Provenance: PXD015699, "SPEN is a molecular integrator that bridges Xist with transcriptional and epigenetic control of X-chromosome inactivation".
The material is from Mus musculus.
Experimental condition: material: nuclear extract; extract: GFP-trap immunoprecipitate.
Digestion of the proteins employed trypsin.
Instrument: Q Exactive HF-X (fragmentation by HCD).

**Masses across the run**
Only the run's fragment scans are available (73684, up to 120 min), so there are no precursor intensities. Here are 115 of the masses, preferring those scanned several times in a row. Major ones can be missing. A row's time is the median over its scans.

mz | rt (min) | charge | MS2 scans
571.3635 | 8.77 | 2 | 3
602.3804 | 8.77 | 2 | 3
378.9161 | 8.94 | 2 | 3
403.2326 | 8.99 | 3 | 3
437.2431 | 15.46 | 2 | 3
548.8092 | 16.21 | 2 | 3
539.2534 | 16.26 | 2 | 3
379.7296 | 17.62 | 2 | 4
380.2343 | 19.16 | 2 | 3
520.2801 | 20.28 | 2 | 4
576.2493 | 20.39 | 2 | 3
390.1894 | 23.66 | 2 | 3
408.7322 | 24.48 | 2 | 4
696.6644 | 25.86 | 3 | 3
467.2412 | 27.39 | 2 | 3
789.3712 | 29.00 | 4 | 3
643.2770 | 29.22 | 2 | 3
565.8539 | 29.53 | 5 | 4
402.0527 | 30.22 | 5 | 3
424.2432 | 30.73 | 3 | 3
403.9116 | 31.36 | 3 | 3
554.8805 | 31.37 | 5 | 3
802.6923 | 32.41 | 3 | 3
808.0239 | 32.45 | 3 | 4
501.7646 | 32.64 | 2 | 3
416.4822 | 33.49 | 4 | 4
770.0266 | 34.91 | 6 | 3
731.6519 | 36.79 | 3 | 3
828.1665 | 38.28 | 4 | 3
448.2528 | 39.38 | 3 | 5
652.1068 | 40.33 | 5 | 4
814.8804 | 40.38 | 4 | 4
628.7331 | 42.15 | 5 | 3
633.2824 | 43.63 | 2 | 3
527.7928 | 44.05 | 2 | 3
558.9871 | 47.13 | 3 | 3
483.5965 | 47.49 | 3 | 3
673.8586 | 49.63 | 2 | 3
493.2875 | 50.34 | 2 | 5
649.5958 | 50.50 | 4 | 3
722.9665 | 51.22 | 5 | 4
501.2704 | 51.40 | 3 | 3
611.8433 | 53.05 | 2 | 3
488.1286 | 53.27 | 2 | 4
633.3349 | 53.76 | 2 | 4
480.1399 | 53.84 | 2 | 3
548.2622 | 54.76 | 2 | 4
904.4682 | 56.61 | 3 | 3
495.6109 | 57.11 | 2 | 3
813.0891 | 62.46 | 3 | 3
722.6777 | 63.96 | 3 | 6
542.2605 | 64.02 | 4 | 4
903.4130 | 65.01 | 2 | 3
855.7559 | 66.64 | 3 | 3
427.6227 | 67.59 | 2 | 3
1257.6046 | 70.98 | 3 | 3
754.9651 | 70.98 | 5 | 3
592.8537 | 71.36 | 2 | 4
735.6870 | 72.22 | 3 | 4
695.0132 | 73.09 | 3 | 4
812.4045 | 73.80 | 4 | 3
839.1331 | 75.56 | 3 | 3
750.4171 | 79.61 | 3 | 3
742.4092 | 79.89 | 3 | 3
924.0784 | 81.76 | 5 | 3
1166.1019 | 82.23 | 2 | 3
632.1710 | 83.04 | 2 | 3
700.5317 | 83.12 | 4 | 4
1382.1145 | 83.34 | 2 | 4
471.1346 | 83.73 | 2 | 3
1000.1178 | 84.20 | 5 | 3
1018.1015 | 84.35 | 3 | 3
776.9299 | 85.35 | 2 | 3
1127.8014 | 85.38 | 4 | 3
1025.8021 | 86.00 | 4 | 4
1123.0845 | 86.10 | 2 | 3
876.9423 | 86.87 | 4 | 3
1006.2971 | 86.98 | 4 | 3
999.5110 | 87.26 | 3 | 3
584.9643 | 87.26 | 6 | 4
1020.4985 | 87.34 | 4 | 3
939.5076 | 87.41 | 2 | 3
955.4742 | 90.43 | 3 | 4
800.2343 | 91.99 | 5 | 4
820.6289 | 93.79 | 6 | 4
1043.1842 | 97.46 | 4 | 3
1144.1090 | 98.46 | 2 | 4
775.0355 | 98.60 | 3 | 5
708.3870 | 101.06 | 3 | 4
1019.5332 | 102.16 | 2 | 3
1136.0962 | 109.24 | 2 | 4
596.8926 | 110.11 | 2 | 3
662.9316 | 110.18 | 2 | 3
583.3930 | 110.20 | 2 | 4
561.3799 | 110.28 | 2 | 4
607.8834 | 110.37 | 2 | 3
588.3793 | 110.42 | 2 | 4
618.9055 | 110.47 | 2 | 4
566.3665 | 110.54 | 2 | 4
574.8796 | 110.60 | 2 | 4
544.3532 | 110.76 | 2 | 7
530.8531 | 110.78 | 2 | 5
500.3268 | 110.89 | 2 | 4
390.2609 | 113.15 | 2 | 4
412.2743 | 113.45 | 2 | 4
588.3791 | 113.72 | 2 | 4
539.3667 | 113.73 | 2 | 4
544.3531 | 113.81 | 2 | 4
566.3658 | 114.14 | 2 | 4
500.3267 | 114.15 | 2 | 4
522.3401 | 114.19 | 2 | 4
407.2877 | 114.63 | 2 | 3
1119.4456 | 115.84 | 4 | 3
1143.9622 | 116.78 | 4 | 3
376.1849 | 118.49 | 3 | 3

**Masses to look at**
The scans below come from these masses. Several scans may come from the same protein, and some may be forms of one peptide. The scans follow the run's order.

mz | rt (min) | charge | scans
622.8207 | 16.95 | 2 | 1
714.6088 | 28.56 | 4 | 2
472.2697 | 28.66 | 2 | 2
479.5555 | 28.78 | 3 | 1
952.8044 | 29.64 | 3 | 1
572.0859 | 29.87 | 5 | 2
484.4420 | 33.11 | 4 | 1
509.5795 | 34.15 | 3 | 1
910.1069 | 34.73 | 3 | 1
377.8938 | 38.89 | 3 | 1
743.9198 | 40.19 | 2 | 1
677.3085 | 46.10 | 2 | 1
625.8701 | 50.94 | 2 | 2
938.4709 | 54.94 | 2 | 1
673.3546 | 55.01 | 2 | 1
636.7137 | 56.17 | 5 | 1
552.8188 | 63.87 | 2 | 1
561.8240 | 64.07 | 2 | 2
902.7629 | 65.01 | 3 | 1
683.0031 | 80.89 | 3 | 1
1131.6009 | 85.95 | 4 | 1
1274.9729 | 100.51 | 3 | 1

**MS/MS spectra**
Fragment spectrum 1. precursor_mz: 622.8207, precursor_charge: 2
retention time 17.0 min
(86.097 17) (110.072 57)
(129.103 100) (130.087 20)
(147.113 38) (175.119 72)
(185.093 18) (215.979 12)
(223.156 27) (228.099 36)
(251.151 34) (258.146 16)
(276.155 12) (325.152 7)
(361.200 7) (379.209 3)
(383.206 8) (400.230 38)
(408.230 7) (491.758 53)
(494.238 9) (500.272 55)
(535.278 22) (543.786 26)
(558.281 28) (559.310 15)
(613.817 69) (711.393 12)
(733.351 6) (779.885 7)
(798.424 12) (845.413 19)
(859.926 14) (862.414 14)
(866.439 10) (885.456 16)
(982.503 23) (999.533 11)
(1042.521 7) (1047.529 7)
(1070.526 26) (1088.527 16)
Rank 1: not identified

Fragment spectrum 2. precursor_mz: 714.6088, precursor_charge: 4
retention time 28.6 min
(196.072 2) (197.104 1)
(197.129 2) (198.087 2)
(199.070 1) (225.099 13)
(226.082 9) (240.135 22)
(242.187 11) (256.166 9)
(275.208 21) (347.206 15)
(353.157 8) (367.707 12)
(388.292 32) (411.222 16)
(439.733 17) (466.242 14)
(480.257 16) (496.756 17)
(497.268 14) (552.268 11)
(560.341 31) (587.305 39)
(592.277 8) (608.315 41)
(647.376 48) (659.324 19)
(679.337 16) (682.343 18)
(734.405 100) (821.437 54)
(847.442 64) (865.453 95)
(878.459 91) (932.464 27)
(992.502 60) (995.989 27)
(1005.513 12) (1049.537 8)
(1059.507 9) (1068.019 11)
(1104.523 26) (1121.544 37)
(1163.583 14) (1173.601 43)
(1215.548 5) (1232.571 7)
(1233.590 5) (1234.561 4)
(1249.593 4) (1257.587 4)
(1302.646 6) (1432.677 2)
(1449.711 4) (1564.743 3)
Rank 1: AALSHQLGSPSNKDSLQENGSSSGDLKK (99%)
Marked peaks: y2+ 275.208; y3+ 388.292; y5+ 560.341; y6+ 647.376; y7+ 734.405; y7++ 367.707; y8+ 821.437; y8++ 411.222; y9+ 878.459; y9++ 439.733; y10+ 992.502; y10++ 496.756; y11+ 1121.544; y12+ 1249.593; y14+ 1449.711; y15+ 1564.743; y19++ 995.989; y21++ 1068.019; b3+ 256.166; b5+ 480.257; b6+ 608.315; b9+ 865.453; b11+ 1049.537; b12+ 1163.583; b18++ 932.464; b25++ 1234.561; y11-NH3+ 1104.523; y11-H2O++ 552.268; y12-NH3+ 1232.571; y21-NH3++ 1059.507; b9-H2O+ 847.442; int(SH-CO) 197.104; int(SH) 225.099; int(LK) 242.187; int(SHQ) 353.157; int(LSHQ) 466.242

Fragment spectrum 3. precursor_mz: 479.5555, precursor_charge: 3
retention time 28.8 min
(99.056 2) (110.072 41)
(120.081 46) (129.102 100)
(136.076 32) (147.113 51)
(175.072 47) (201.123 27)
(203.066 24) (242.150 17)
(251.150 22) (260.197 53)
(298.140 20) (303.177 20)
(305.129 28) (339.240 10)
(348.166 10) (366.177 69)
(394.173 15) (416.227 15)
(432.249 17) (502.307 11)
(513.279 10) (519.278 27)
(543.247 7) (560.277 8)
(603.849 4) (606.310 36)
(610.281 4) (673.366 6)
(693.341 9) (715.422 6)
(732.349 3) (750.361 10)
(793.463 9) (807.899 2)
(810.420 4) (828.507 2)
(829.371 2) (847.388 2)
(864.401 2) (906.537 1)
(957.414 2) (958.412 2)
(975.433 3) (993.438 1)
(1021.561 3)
Rank 1: DSLQENGSSSGDLK (99%)
Marked peaks: y1+ 147.113; y2+ 260.197; y4+ 432.249; y5+ 519.278; y6+ 606.310; y7+ 693.341; y8+ 750.361; y9+ 864.401; b2+ 203.066; y1-H2O+ 129.102; y8-H2O+ 732.349; y10-H2O+ 975.433; b3-H2O+ 298.140; a2+ 175.072

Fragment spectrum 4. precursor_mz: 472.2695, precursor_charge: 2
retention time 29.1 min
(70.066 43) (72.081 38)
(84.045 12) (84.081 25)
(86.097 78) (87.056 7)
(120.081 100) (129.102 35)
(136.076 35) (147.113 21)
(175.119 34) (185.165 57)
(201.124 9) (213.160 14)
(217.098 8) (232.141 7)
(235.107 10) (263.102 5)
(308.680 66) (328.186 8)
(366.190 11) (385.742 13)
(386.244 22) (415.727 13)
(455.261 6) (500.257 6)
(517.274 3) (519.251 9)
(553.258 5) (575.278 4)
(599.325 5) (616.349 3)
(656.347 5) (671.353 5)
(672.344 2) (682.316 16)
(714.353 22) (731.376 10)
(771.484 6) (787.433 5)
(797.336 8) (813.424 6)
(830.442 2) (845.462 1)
Rank 1: LVDVERGR (99%)
Marked peaks: y1+ 175.119; y2+ 232.141; y4+ 517.274; y5+ 616.349; y5++ 308.680; y6+ 731.376; y6++ 366.190; y7+ 830.442; y7++ 415.727; b2+ 213.160; b3+ 328.186; y4-NH3+ 500.257; y5-NH3+ 599.325; y6-NH3+ 714.353; y7-NH3+ 813.424; a2+ 185.165; imm(V) 72.081; imm(E-H2O) 84.045; imm(L/I) 86.097

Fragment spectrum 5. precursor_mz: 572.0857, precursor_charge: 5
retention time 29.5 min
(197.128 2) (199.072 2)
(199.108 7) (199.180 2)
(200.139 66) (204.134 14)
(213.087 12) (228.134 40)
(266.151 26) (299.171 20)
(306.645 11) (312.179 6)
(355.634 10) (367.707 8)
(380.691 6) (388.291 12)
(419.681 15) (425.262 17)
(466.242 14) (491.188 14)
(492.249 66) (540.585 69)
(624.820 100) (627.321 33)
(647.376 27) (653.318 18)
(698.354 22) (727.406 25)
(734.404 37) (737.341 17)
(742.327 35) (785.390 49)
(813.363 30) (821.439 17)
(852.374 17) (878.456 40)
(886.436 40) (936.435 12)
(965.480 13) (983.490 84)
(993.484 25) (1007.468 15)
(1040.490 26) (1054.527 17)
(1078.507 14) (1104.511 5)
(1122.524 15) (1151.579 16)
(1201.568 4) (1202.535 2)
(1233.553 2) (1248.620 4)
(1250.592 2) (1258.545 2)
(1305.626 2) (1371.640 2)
Relative to scan 2, the neutral mass is about 0.99 Da heavier. The peaks in common include scan 2's y3+, y6+, y7+, y7++, y8+ and y9+. Moved by the same mass: that scan's y10+ to 993.484, y11+ to 1122.524, y12+ to 1250.592.
Rank 1: AALSHQLGSPSNKDSLQEN(deam)GSSSGDLKK (90%)
Marked peaks: y3+ 388.291; y6+ 647.376; y7+ 734.404; y7++ 367.707; y8+ 821.439; y9+ 878.456; y10+ 993.484; y11+ 1122.524; y12+ 1250.592; b22+++ 737.341; y11-H2O+ 1104.511; y12-NH3+ 1233.553; y24-H2O++ 1248.620

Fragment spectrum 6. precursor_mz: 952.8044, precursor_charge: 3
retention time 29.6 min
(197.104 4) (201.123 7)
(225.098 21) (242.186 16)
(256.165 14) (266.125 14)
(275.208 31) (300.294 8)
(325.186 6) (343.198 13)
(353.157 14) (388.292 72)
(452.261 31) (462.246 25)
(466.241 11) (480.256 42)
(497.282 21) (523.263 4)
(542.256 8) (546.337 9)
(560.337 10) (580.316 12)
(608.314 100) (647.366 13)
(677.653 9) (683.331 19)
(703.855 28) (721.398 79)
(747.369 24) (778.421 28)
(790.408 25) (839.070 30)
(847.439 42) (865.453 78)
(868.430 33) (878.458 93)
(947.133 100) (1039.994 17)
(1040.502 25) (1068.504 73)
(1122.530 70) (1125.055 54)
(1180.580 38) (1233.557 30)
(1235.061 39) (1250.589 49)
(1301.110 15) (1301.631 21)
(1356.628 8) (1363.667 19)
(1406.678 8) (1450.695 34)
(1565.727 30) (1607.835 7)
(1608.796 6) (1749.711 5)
The same neutral mass as scan 5, in a different charge state and at about the same time. The peaks in common include that scan's y3+, y6+, y9+, y11+ and y12+.
Rank 1: AALSHQLGSPSNKDSLQEN(deam)GSSSGDLKK (98%)
Marked peaks: y2+ 275.208; y3+ 388.292; y5+ 560.337; y6+ 647.366; y9+ 878.458; y11+ 1122.530; y12+ 1250.589; y13+ 1363.667; y14+ 1450.695; y15+ 1565.727; y20++ 1039.994; y21++ 1068.504; y22++ 1125.055; y25++ 1301.110; b3+ 256.165; b4+ 343.198; b5+ 480.256; b6+ 608.314; b7+ 721.398; b8+ 778.421; b9+ 865.453; b14++ 703.855; b15++ 747.369; b25++ 1235.061; y12-NH3+ 1233.557; b4-H2O+ 325.186; b5-H2O+ 462.246; b9-H2O+ 847.439; a5+ 452.261; a6+ 580.316; precursor-NH3+++ 947.133; int(SH-CO) 197.104; int(LS) 201.123; int(SH) 225.098; int(LK) 242.186; int(HQ) 266.125; int(SHQ) 353.157; int(LSHQ) 466.241; int(PSNKD) 542.256; y20++ isotope 1040.502

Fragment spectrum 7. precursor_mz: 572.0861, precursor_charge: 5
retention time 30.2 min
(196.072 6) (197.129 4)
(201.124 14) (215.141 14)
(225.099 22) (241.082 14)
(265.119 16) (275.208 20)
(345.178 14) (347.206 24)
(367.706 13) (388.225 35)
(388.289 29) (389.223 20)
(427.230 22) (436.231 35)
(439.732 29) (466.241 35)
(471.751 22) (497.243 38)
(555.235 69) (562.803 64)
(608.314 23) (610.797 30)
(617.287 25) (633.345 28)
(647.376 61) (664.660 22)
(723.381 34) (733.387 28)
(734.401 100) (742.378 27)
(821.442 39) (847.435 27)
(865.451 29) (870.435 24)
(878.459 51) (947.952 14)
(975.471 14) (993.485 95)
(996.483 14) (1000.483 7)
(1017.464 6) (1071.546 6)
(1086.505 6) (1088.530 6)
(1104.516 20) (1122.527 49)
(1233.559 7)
Same precursor as scan 5. Shared peaks include that scan's y3+, y6+, y7+, y7++, y8+, y9+, y10+ and y11+.
Rank 1: AALSHQLGSPSNKDSLQEN(deam)GSSSGDLKK (90%)
Marked peaks: y2+ 275.208; y3+ 388.289; y6+ 647.376; y7+ 734.401; y7++ 367.706; y8+ 821.442; y9+ 878.459; y9++ 439.732; y10+ 993.485; y10++ 497.243; y11+ 1122.527; y18++ 947.952; y19++ 996.483; y19+++ 664.660; b6+ 608.314; b9+ 865.451; y10-H2O+ 975.471; y11-H2O+ 1104.516; y12-NH3+ 1233.559; y12-NH3++ 617.287; b9-H2O+ 847.435; int(LS) 201.124; int(SH) 225.099; int(PSNK) 427.230; int(HQLG) 436.231; int(LSHQ) 466.241

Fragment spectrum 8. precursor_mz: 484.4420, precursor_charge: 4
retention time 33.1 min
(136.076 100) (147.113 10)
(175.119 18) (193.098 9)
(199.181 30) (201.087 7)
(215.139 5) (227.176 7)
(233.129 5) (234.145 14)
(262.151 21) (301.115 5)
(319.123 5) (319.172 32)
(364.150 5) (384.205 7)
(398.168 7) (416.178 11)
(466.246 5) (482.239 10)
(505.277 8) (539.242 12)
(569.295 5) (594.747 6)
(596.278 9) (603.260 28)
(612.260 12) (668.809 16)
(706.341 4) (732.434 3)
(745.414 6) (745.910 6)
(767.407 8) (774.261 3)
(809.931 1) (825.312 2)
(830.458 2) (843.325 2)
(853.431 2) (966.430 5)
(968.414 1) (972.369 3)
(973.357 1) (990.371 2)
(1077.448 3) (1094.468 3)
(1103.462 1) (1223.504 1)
Rank 1: EHQDGEEFEGPEGSCER (40%)
Marked peaks: y1+ 175.119; b7+ 825.312; b8+ 972.369

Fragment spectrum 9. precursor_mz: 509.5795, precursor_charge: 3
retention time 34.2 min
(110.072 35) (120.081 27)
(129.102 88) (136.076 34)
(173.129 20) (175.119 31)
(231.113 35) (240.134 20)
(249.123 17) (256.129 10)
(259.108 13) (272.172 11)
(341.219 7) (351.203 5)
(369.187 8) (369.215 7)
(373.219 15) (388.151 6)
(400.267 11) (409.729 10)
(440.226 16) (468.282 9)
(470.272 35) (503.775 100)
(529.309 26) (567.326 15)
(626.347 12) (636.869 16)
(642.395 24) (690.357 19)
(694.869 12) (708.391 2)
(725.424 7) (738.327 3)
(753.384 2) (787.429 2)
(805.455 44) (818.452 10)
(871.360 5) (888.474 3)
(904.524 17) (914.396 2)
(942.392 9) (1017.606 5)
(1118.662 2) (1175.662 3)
Rank 1: EFEDPRDAPPPTR (99%)
Marked peaks: y1+ 175.119; y3+ 373.219; y4+ 470.272; y5+ 567.326; y7+ 753.384; y9++ 503.775; b2-H2O+ 259.108; b3-H2O+ 388.151; b7-H2O+ 871.360; b8-H2O+ 942.392; a2+ 249.123; int(DPR) 369.187; int(PRDA) 440.226; imm(F) 120.081

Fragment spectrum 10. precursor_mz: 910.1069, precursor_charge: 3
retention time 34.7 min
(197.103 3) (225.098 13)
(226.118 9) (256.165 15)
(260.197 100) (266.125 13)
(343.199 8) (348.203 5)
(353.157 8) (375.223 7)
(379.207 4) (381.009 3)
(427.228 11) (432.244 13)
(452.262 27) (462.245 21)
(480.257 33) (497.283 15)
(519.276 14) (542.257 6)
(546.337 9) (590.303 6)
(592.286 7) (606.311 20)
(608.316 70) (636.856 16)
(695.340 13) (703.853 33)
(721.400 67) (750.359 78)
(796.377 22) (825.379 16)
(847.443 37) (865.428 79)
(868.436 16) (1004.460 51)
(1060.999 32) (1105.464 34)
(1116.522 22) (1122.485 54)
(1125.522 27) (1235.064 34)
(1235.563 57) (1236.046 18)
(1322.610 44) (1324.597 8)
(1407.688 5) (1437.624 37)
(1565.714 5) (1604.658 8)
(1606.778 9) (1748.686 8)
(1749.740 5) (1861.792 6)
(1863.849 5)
Against scan 6, the neutral mass is about 128.09 Da lighter. Recurring here: scan 6's b3+, b4+, b5+, b6+, b7+, b14++ and b25++. Moved by the same mass: that scan's y3+ to 260.197 (y2+ here), y5+ to 432.244 (y4+ here), y6+ to 519.276 (y5+ here), y9+ to 750.359 (y8+ here), y12+ to 1122.485 (y11+ here).
Rank 1: AALSHQLGSPSNKDSLQEN(deam)GSSSGDLK (90%) / AALSHQLGSPSNKDSLQ(deam)ENGSSSGDLK (10%)
These differ only in where the modification sits.
Marked peaks for the first candidate: y2+ 260.197; y3+ 375.223; y4+ 432.244; y5+ 519.276; y6+ 606.311; y8+ 750.359; y11+ 1122.485; y12+ 1235.563; y13+ 1322.610; y14+ 1437.624; y15+ 1565.714; y18+ 1863.849; y20++ 1004.460; y21++ 1060.999; b3+ 256.165; b4+ 343.199; b5+ 480.257; b6+ 608.316; b7+ 721.400; b14++ 703.853; b25++ 1235.064; y11-NH3+ 1105.464; y22-NH3++ 1116.522; b5-H2O+ 462.245; b6-H2O+ 590.303; b9-H2O+ 847.443; b14-NH3++ 695.340; a5+ 452.262; int(SH-CO) 197.103; int(SH) 225.098; int(HQ) 266.125; int(SHQ) 353.157; int(HQL) 379.207; int(PSNK) 427.228; int(PSNKD) 542.257

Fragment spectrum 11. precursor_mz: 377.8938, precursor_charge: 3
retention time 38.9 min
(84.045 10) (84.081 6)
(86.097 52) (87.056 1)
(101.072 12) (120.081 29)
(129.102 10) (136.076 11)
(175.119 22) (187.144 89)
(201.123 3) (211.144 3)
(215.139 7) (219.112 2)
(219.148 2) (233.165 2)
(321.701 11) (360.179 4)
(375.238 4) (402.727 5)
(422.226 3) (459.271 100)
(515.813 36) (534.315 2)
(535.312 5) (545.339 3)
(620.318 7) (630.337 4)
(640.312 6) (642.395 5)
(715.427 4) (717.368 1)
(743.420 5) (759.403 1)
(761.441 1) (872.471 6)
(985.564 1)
Rank 1: unidentified

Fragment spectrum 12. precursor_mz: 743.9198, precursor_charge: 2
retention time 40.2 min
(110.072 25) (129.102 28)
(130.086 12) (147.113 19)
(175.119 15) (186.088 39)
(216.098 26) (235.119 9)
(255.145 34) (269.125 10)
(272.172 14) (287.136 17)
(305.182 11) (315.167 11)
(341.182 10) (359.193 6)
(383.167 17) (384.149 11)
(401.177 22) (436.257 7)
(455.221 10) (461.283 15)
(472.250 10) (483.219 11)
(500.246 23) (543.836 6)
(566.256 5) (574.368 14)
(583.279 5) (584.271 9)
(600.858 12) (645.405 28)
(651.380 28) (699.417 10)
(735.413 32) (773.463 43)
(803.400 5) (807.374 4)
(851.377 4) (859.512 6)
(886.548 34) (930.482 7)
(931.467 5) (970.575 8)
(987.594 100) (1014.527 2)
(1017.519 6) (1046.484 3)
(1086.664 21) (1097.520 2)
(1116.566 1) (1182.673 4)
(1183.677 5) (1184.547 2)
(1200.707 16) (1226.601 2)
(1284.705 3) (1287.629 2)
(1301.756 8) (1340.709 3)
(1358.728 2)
Rank 1: ANTNVTLQALRGTK (99%)
Marked peaks: y1+ 147.113; y3+ 305.182; y4+ 461.283; y5+ 574.368; y6+ 645.405; y7+ 773.463; y8+ 886.548; y9+ 987.594; y10+ 1086.664; y10++ 543.836; y11+ 1200.707; y11++ 600.858; y12+ 1301.756; y12++ 651.380; b2+ 186.088; b3+ 287.136; b4+ 401.177; b5+ 500.246; y1-H2O+ 129.102; y1-NH3+ 130.086; y9-NH3+ 970.575; y11-NH3+ 1183.677; b3-H2O+ 269.125; b4-H2O+ 383.167; b4-NH3+ 384.149; b5-NH3+ 483.219; b6-H2O+ 583.279; b6-NH3+ 584.271; a5+ 472.250; precursor-NH3++ 735.413; int(NT) 216.098; int(TNV) 315.167

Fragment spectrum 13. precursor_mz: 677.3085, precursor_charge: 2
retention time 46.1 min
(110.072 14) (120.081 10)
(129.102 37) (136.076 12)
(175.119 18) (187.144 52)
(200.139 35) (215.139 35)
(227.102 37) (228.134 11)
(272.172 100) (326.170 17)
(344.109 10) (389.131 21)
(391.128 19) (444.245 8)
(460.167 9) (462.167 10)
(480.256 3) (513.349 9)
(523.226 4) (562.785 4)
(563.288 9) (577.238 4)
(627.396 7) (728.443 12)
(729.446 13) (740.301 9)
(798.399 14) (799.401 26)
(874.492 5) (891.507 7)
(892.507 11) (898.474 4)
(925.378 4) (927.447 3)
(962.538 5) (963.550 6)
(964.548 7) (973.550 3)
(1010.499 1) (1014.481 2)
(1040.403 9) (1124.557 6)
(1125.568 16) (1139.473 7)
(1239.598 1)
Rank 1: TLVDNAYSCDPR (99%)
Marked peaks: y1+ 175.119; y2+ 272.172; y5+ 577.238; y6+ 740.301; y8+ 925.378; y9+ 1040.403; y10+ 1139.473; b2+ 215.139; a2+ 187.144; imm(Y) 136.076

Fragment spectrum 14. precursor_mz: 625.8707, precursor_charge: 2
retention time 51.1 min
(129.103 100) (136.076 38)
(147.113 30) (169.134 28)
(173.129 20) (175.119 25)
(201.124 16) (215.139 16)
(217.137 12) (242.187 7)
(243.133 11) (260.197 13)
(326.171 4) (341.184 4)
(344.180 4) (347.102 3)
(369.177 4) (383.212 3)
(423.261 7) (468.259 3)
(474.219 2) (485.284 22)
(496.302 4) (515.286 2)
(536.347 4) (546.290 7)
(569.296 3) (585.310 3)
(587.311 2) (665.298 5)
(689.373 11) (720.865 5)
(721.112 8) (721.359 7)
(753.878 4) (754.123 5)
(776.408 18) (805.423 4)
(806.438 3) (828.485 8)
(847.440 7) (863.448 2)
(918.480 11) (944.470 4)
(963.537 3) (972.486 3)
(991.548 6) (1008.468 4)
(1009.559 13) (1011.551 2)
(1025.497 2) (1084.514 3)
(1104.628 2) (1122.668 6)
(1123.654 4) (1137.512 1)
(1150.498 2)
Rank 1: KLGTDSILYLK (99%)
Marked peaks: y1+ 147.113; y2+ 260.197; y3+ 423.261; y4+ 536.347; y9+ 1009.559; b2+ 242.187; b5+ 515.286; b8+ 828.485; b9+ 991.548; b10+ 1104.628; y1-H2O+ 129.103; y8-NH3++ 468.259; imm(Y) 136.076

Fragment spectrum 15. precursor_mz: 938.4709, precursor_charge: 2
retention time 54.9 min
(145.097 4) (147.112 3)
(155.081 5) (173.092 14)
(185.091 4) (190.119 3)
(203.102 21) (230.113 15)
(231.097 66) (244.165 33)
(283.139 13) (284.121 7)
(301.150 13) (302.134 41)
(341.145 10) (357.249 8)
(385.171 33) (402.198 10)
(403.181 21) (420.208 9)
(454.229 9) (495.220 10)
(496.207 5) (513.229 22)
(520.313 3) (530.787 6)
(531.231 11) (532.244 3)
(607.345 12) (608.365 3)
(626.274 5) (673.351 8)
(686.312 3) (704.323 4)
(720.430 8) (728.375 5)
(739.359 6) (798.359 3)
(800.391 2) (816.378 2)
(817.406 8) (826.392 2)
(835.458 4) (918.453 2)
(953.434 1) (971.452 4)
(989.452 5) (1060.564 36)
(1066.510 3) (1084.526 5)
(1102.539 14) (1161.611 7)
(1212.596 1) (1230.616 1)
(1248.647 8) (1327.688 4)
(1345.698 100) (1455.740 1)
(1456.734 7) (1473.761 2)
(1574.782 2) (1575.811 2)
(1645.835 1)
Rank 1: TEATQPSTPQDISYLPK (99%)
Marked peaks: y1+ 147.112; y2+ 244.165; y3+ 357.249; y4+ 520.313; y5+ 607.345; y6+ 720.430; y7+ 835.458; y9+ 1060.564; y9++ 530.787; y10+ 1161.611; y11+ 1248.647; y12+ 1345.698; y12++ 673.351; y13+ 1473.761; y15+ 1645.835; b2+ 231.097; b3+ 302.134; b4+ 403.181; b8+ 816.378; y12-H2O+ 1327.688; y13-H2O+ 1455.740; y13-NH3+ 1456.734; y13-H2O++ 728.375; b3-H2O+ 284.121; b4-H2O+ 385.171; b5-H2O+ 513.229; b8-H2O+ 798.359; a2+ 203.102; int(AT-CO) 145.097; int(AT-H2O) 155.081; int(AT) 173.092; int(PS) 185.091; int(TQ) 230.113; int(ATQ-H2O) 283.139; int(ATQ) 301.150; int(PQD) 341.145; int(PQDI) 454.229; int(PSTPQD) 626.274; int(PQDISY) 704.323

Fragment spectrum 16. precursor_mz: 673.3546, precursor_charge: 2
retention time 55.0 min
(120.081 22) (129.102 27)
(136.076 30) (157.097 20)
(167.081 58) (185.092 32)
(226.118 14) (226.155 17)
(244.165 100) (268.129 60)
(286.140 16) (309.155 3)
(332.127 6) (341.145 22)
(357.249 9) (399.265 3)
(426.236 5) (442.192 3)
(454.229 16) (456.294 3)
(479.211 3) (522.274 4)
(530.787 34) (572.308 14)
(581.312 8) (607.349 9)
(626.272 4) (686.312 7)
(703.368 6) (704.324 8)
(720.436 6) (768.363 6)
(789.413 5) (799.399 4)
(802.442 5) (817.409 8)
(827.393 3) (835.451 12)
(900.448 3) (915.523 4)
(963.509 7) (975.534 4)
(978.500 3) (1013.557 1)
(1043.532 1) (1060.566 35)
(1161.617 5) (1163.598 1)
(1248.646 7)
Relative to scan 15, this peptide measures about 530.23 Da lighter. Recurring here: scan 15's y2+, y3+, y5+, y7+, y9+, y9++, y10+ and y11+. Shifted by that mass: scan 15's b8+ to 286.140 (b3+ here).
Rank 1: PSTPQDISYLPK (99%)
Marked peaks: y2+ 244.165; y3+ 357.249; y5+ 607.349; y7+ 835.451; y8+ 963.509; y9+ 1060.566; y9++ 530.787; y10+ 1161.617; y10++ 581.312; y11+ 1248.646; b2+ 185.092; b3+ 286.140; b6+ 626.272; y1-H2O+ 129.102; y2-H2O+ 226.155; y9-NH3+ 1043.532; y9-NH3++ 522.274; y10-H2O++ 572.308; b2-H2O+ 167.081; b3-H2O+ 268.129; a2+ 157.097; int(PQ) 226.118; int(PQD) 341.145; int(TPQD) 442.192; int(PQDI) 454.229; int(DISY) 479.211; int(PQDISY) 704.324; imm(Y) 136.076

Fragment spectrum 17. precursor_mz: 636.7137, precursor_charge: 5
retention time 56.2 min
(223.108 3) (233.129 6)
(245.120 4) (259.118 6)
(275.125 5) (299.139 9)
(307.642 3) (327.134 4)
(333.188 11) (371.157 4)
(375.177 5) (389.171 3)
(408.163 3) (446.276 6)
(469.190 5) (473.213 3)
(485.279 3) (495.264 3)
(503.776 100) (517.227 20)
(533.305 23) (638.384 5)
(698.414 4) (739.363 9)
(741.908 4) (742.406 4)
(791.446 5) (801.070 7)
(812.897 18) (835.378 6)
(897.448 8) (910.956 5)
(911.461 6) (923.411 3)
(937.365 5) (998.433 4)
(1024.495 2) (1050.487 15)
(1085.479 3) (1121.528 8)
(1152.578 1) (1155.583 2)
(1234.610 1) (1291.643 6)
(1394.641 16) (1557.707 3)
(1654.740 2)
Rank 1: HHNQPYCGIAPYIREFEDPRDAPPPTR selected as M+3 (60%)
Marked peaks: y9++ 503.776; b2+ 275.125; b3+ 389.171; b4+ 517.227; b4++ 259.118; b5++ 307.642; b8+ 937.365; b8++ 469.190; y9-NH3++ 495.264; b3-H2O+ 371.157

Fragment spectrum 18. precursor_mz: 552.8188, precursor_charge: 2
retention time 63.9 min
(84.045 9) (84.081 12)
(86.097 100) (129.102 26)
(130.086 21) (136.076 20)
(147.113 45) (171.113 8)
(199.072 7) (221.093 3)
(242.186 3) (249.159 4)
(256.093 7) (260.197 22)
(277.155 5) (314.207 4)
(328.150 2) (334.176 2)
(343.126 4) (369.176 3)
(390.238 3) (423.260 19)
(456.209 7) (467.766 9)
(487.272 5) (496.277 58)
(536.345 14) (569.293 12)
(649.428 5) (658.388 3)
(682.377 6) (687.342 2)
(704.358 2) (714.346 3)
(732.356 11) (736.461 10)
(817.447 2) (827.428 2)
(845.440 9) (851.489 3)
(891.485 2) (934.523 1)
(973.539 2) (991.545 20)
Relative to scan 14, the neutral mass is about 146.10 Da lighter. Recurring here: scan 14's y1+, y2+, y3+ and y4+. Moved by the same mass: that scan's b5+ to 369.176 (b4+ here), b8+ to 682.377 (b7+ here), b9+ to 845.440 (b8+ here).
Rank 1: LGT(-h2o)DSILYLK (85%)
Marked peaks: y1+ 147.113; y2+ 260.197; y3+ 423.260; y4+ 536.345; y5+ 649.428; y6+ 736.461; y7+ 851.489; y8+ 934.523; y8++ 467.766; y9+ 991.545; y9++ 496.277; b2+ 171.113; b4+ 369.176; b5+ 456.209; b6+ 569.293; b7+ 682.377; b8+ 845.440; y1-H2O+ 129.102; y1-NH3+ 130.086; y2-H2O+ 242.186; y9-H2O+ 973.539; y9-H2O++ 487.272; b8-H2O+ 827.428; a8+ 817.447; int(T(-h2o)D) 199.072; int(LY-CO) 249.159; int(GT(-h2o)D) 256.093; int(LY) 277.155; int(SIL) 314.207; int(GT(-h2o)DS) 343.126; int(ILY) 390.238; imm(K-NH3) 84.081; imm(L/I) 86.097; imm(Y) 136.076

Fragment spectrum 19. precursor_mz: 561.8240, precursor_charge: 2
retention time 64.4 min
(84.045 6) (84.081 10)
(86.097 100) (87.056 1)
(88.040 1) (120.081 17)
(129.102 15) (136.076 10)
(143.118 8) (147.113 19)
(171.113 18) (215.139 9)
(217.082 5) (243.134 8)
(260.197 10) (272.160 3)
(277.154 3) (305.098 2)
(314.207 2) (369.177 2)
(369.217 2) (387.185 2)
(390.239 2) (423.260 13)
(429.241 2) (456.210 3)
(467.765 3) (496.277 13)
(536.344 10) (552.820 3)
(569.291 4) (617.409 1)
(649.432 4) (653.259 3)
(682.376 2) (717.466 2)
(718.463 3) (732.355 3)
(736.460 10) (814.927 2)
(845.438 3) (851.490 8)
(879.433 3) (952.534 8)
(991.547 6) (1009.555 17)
Compared with scan 18, this peptide measures about 18.01 Da heavier. Shared peaks include scan 18's b2+, y1+, y2+, y3+, y4+, y5+, y6+ and y7+. Shifted by that mass: that scan's b4+ to 387.185, y8+ to 952.534, y9+ to 1009.555.
Rank 1: LGTDSILYLK (99%)
Marked peaks: y1+ 147.113; y2+ 260.197; y3+ 423.260; y4+ 536.344; y5+ 649.432; y6+ 736.460; y7+ 851.490; y8+ 952.534; y9+ 1009.555; b2+ 171.113; b3+ 272.160; b4+ 387.185; y1-H2O+ 129.102; y8-H2O++ 467.765; y9-H2O+ 991.547; y9-H2O++ 496.277; b4-H2O+ 369.177; b5-H2O+ 456.210; b6-H2O+ 569.291; b7-H2O+ 682.376; b8-H2O+ 845.438; a2+ 143.118; precursor-H2O++ 552.820; int(TD) 217.082; int(LY) 277.154; int(SIL) 314.207; int(ILY) 390.239; imm(K-NH3) 84.081; imm(L/I) 86.097; imm(D) 88.040; imm(Y) 136.076

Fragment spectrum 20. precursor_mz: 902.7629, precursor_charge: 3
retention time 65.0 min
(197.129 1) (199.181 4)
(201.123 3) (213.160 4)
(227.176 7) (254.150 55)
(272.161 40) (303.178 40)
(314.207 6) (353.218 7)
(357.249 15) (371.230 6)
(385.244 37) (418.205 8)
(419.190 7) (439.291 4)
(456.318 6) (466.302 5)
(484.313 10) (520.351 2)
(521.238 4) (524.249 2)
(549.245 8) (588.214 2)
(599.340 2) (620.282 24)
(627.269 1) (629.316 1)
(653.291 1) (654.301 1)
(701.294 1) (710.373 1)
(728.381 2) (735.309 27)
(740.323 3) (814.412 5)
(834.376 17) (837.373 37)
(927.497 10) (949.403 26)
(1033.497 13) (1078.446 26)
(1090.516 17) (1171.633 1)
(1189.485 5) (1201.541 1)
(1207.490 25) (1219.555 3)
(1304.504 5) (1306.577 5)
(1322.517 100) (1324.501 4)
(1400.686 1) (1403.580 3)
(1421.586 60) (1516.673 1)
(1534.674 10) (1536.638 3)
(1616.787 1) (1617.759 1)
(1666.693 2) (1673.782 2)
Rank 1: SCTKTPPVLIMNDSEGPVPSEDFSR (99%)
Marked peaks: y4+ 524.249; y5+ 653.291; y6+ 740.323; y7+ 837.373; y7++ 419.190; y9+ 1033.497; y10+ 1090.516; y11+ 1219.555; y12+ 1306.577; y15+ 1666.693; b5+ 521.238; b8+ 814.412; b9+ 927.497; b11+ 1171.633; b13+ 1400.686; b15+ 1616.787; b16+ 1673.782; y11-H2O+ 1201.541
Further peaks fit a co-eluting peptide: ASLLVDEEDVDAMDQR, 2+, precursor 903.41. Ions: b3+ 272.161; y2+ 303.178; b4+ 385.244; y3+ 418.205; b5+ 484.313; y4+ 549.245; b6+ 599.340; y5+ 620.282; b7+ 728.381; y6+ 735.309; y7+ 834.376; y8+ 949.403; y9+ 1078.446; y10+ 1207.490; y11+ 1322.517; y12+ 1421.586; y13+ 1534.674

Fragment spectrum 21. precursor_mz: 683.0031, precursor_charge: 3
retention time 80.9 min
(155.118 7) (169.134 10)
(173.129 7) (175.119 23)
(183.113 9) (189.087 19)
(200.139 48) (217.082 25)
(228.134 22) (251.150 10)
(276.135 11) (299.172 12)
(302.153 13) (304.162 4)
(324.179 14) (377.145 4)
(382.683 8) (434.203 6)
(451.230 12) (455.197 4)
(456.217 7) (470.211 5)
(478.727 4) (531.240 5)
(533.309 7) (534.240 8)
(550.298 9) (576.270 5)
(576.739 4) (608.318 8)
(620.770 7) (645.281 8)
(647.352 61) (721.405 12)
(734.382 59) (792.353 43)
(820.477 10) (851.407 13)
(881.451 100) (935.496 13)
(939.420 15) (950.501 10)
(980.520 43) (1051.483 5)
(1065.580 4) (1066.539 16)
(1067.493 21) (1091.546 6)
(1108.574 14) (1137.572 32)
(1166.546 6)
Rank 1: SEAKDNFFQVFSPVFER (99%)
Marked peaks: y1+ 175.119; y2+ 304.162; y3+ 451.230; y4+ 550.298; y5+ 647.352; y5++ 324.179; y6+ 734.382; y7+ 881.451; y8+ 980.520; y9+ 1108.574; b2+ 217.082; b5+ 531.240; b6+ 645.281; b7+ 792.353; b8+ 939.420; b8++ 470.211; b9++ 534.240; b10+ 1166.546; y3-NH3+ 434.203; y9-NH3+ 1091.546; a2+ 189.087; int(AK) 200.139; int(QV) 228.134; int(FQ) 276.135; int(DNF) 377.145

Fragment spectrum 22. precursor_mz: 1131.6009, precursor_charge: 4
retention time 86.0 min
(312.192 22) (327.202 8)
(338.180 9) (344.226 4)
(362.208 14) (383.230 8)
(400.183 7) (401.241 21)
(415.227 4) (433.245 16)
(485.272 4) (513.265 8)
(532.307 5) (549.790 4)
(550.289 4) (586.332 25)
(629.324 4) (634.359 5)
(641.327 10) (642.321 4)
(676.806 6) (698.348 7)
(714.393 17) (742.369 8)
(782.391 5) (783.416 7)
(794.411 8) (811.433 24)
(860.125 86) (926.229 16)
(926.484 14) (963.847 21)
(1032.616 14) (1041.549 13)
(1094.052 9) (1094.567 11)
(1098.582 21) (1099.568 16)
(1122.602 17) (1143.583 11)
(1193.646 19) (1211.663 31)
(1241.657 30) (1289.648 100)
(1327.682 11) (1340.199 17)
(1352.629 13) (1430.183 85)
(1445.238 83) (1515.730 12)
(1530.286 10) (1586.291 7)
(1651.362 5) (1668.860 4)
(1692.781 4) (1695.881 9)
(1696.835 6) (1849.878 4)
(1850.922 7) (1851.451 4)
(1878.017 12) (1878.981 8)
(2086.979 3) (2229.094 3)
Rank 1: unknown

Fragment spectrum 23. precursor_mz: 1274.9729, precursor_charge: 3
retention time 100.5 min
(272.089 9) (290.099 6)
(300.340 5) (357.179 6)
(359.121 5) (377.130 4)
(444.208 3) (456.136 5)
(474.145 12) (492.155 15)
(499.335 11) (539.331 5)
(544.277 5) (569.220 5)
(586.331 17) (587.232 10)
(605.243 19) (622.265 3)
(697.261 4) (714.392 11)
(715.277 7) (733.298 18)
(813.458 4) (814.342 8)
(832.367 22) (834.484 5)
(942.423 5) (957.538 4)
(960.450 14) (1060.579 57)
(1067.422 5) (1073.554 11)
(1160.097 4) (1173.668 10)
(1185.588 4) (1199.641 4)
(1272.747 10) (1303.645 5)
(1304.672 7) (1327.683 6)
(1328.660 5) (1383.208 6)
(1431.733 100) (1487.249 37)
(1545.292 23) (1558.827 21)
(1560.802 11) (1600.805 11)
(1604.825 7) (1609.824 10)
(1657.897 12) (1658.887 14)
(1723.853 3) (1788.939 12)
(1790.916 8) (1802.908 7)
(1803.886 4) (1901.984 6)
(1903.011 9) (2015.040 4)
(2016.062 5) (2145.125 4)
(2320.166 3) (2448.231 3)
Rank 1: DSSSDLQVQPGFIESSELLMVN(deam)GDVIPESTFPVKR selected as M+1 (90%)
Marked peaks: y4+ 499.335; y7+ 834.484; y9+ 1060.579; y10+ 1173.668; y11+ 1272.747; y15+ 1658.887; y17+ 1903.011; y18+ 2016.062; y19+ 2145.125; y21++ 1160.097; y22+ 2448.231; y25++ 1383.208; y26++ 1431.733; y28++ 1545.292; b3+ 290.099; b4+ 377.130; b5+ 492.155; b6+ 605.243; b7+ 733.298; b8+ 832.367; y27-NH3++ 1487.249; y29-NH3++ 1600.805; b3-H2O+ 272.089; b4-H2O+ 359.121; b5-H2O+ 474.145; b6-H2O+ 587.232; b9-H2O+ 942.423; int(DLQ) 357.179; int(SDLQ) 444.208; int(PGFIE) 544.277

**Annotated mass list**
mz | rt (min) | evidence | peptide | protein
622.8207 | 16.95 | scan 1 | no label | -
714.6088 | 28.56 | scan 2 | AALSHQLGSPSNKDSLQENGSSSGDLKK | Sall4
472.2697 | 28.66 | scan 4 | LVDVERGR | Snrnp70
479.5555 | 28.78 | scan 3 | DSLQENGSSSGDLK | Sall4
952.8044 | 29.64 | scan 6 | AALSHQLGSPSNKDSLQEN(deam)GSSSGDLKK | Sall4
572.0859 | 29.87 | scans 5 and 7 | AALSHQLGSPSNKDSLQEN(deam)GSSSGDLKK | Sall4
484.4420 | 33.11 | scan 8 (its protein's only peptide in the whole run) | EHQDGEEFEGPEGSCER (only a guess) | Kcp, if the peptide is right (rests on one peptide)
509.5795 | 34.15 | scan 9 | EFEDPRDAPPPTR | Snrnp70
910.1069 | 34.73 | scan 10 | AALSHQLGSPSNKDSLQEN(deam)GSSSGDLK (site uncertain) | Sall4
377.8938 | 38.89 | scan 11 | no label | -
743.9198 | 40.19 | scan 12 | ANTNVTLQALRGTK | Sall4
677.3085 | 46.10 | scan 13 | TLVDNAYSCDPR | Dnajc2
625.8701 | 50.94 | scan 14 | KLGTDSILYLK | Sall4
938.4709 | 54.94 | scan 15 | TEATQPSTPQDISYLPK | Sall4
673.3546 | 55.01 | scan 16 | PSTPQDISYLPK | Sall4
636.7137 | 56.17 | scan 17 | HHNQPYCGIAPYIREFEDPRDAPPPTR selected as M+3 (uncertain) | Snrnp70, if the peptide is right
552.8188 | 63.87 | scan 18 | LGT(-h2o)DSILYLK | Sall4
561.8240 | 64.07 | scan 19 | LGTDSILYLK | Sall4
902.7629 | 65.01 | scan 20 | SCTKTPPVLIMNDSEGPVPSEDFSR | Sall4
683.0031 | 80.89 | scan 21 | SEAKDNFFQVFSPVFER | Dnajc2
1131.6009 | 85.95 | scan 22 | no label | -
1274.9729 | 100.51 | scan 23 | DSSSDLQVQPGFIESSELLMVN(deam)GDVIPESTFPVKR selected as M+1 | Adnp2

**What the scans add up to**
- Scans 2, 3, 5, 6, 7, 10, 12, 14, 15, 16, 18, 19 and 20: 9 peptides of Sal-like protein 4 (Sall4, Q8BX22). These scans cover residues 89-168 and 172-185 of its 1067 residues.
- Scans 4 and 9: 2 peptides of U1 small nuclear ribonucleoprotein 70 kDa (Snrnp70, Q62376). These scans cover residues 47-59 and 175-182 of its 448 residues. Scan 17 may belong here too.
- Scans 13 and 21: 2 peptides of DnaJ homolog subfamily C member 2 (Dnajc2, P54103). These scans cover residues 172-188 and 268-279 of its 621 residues.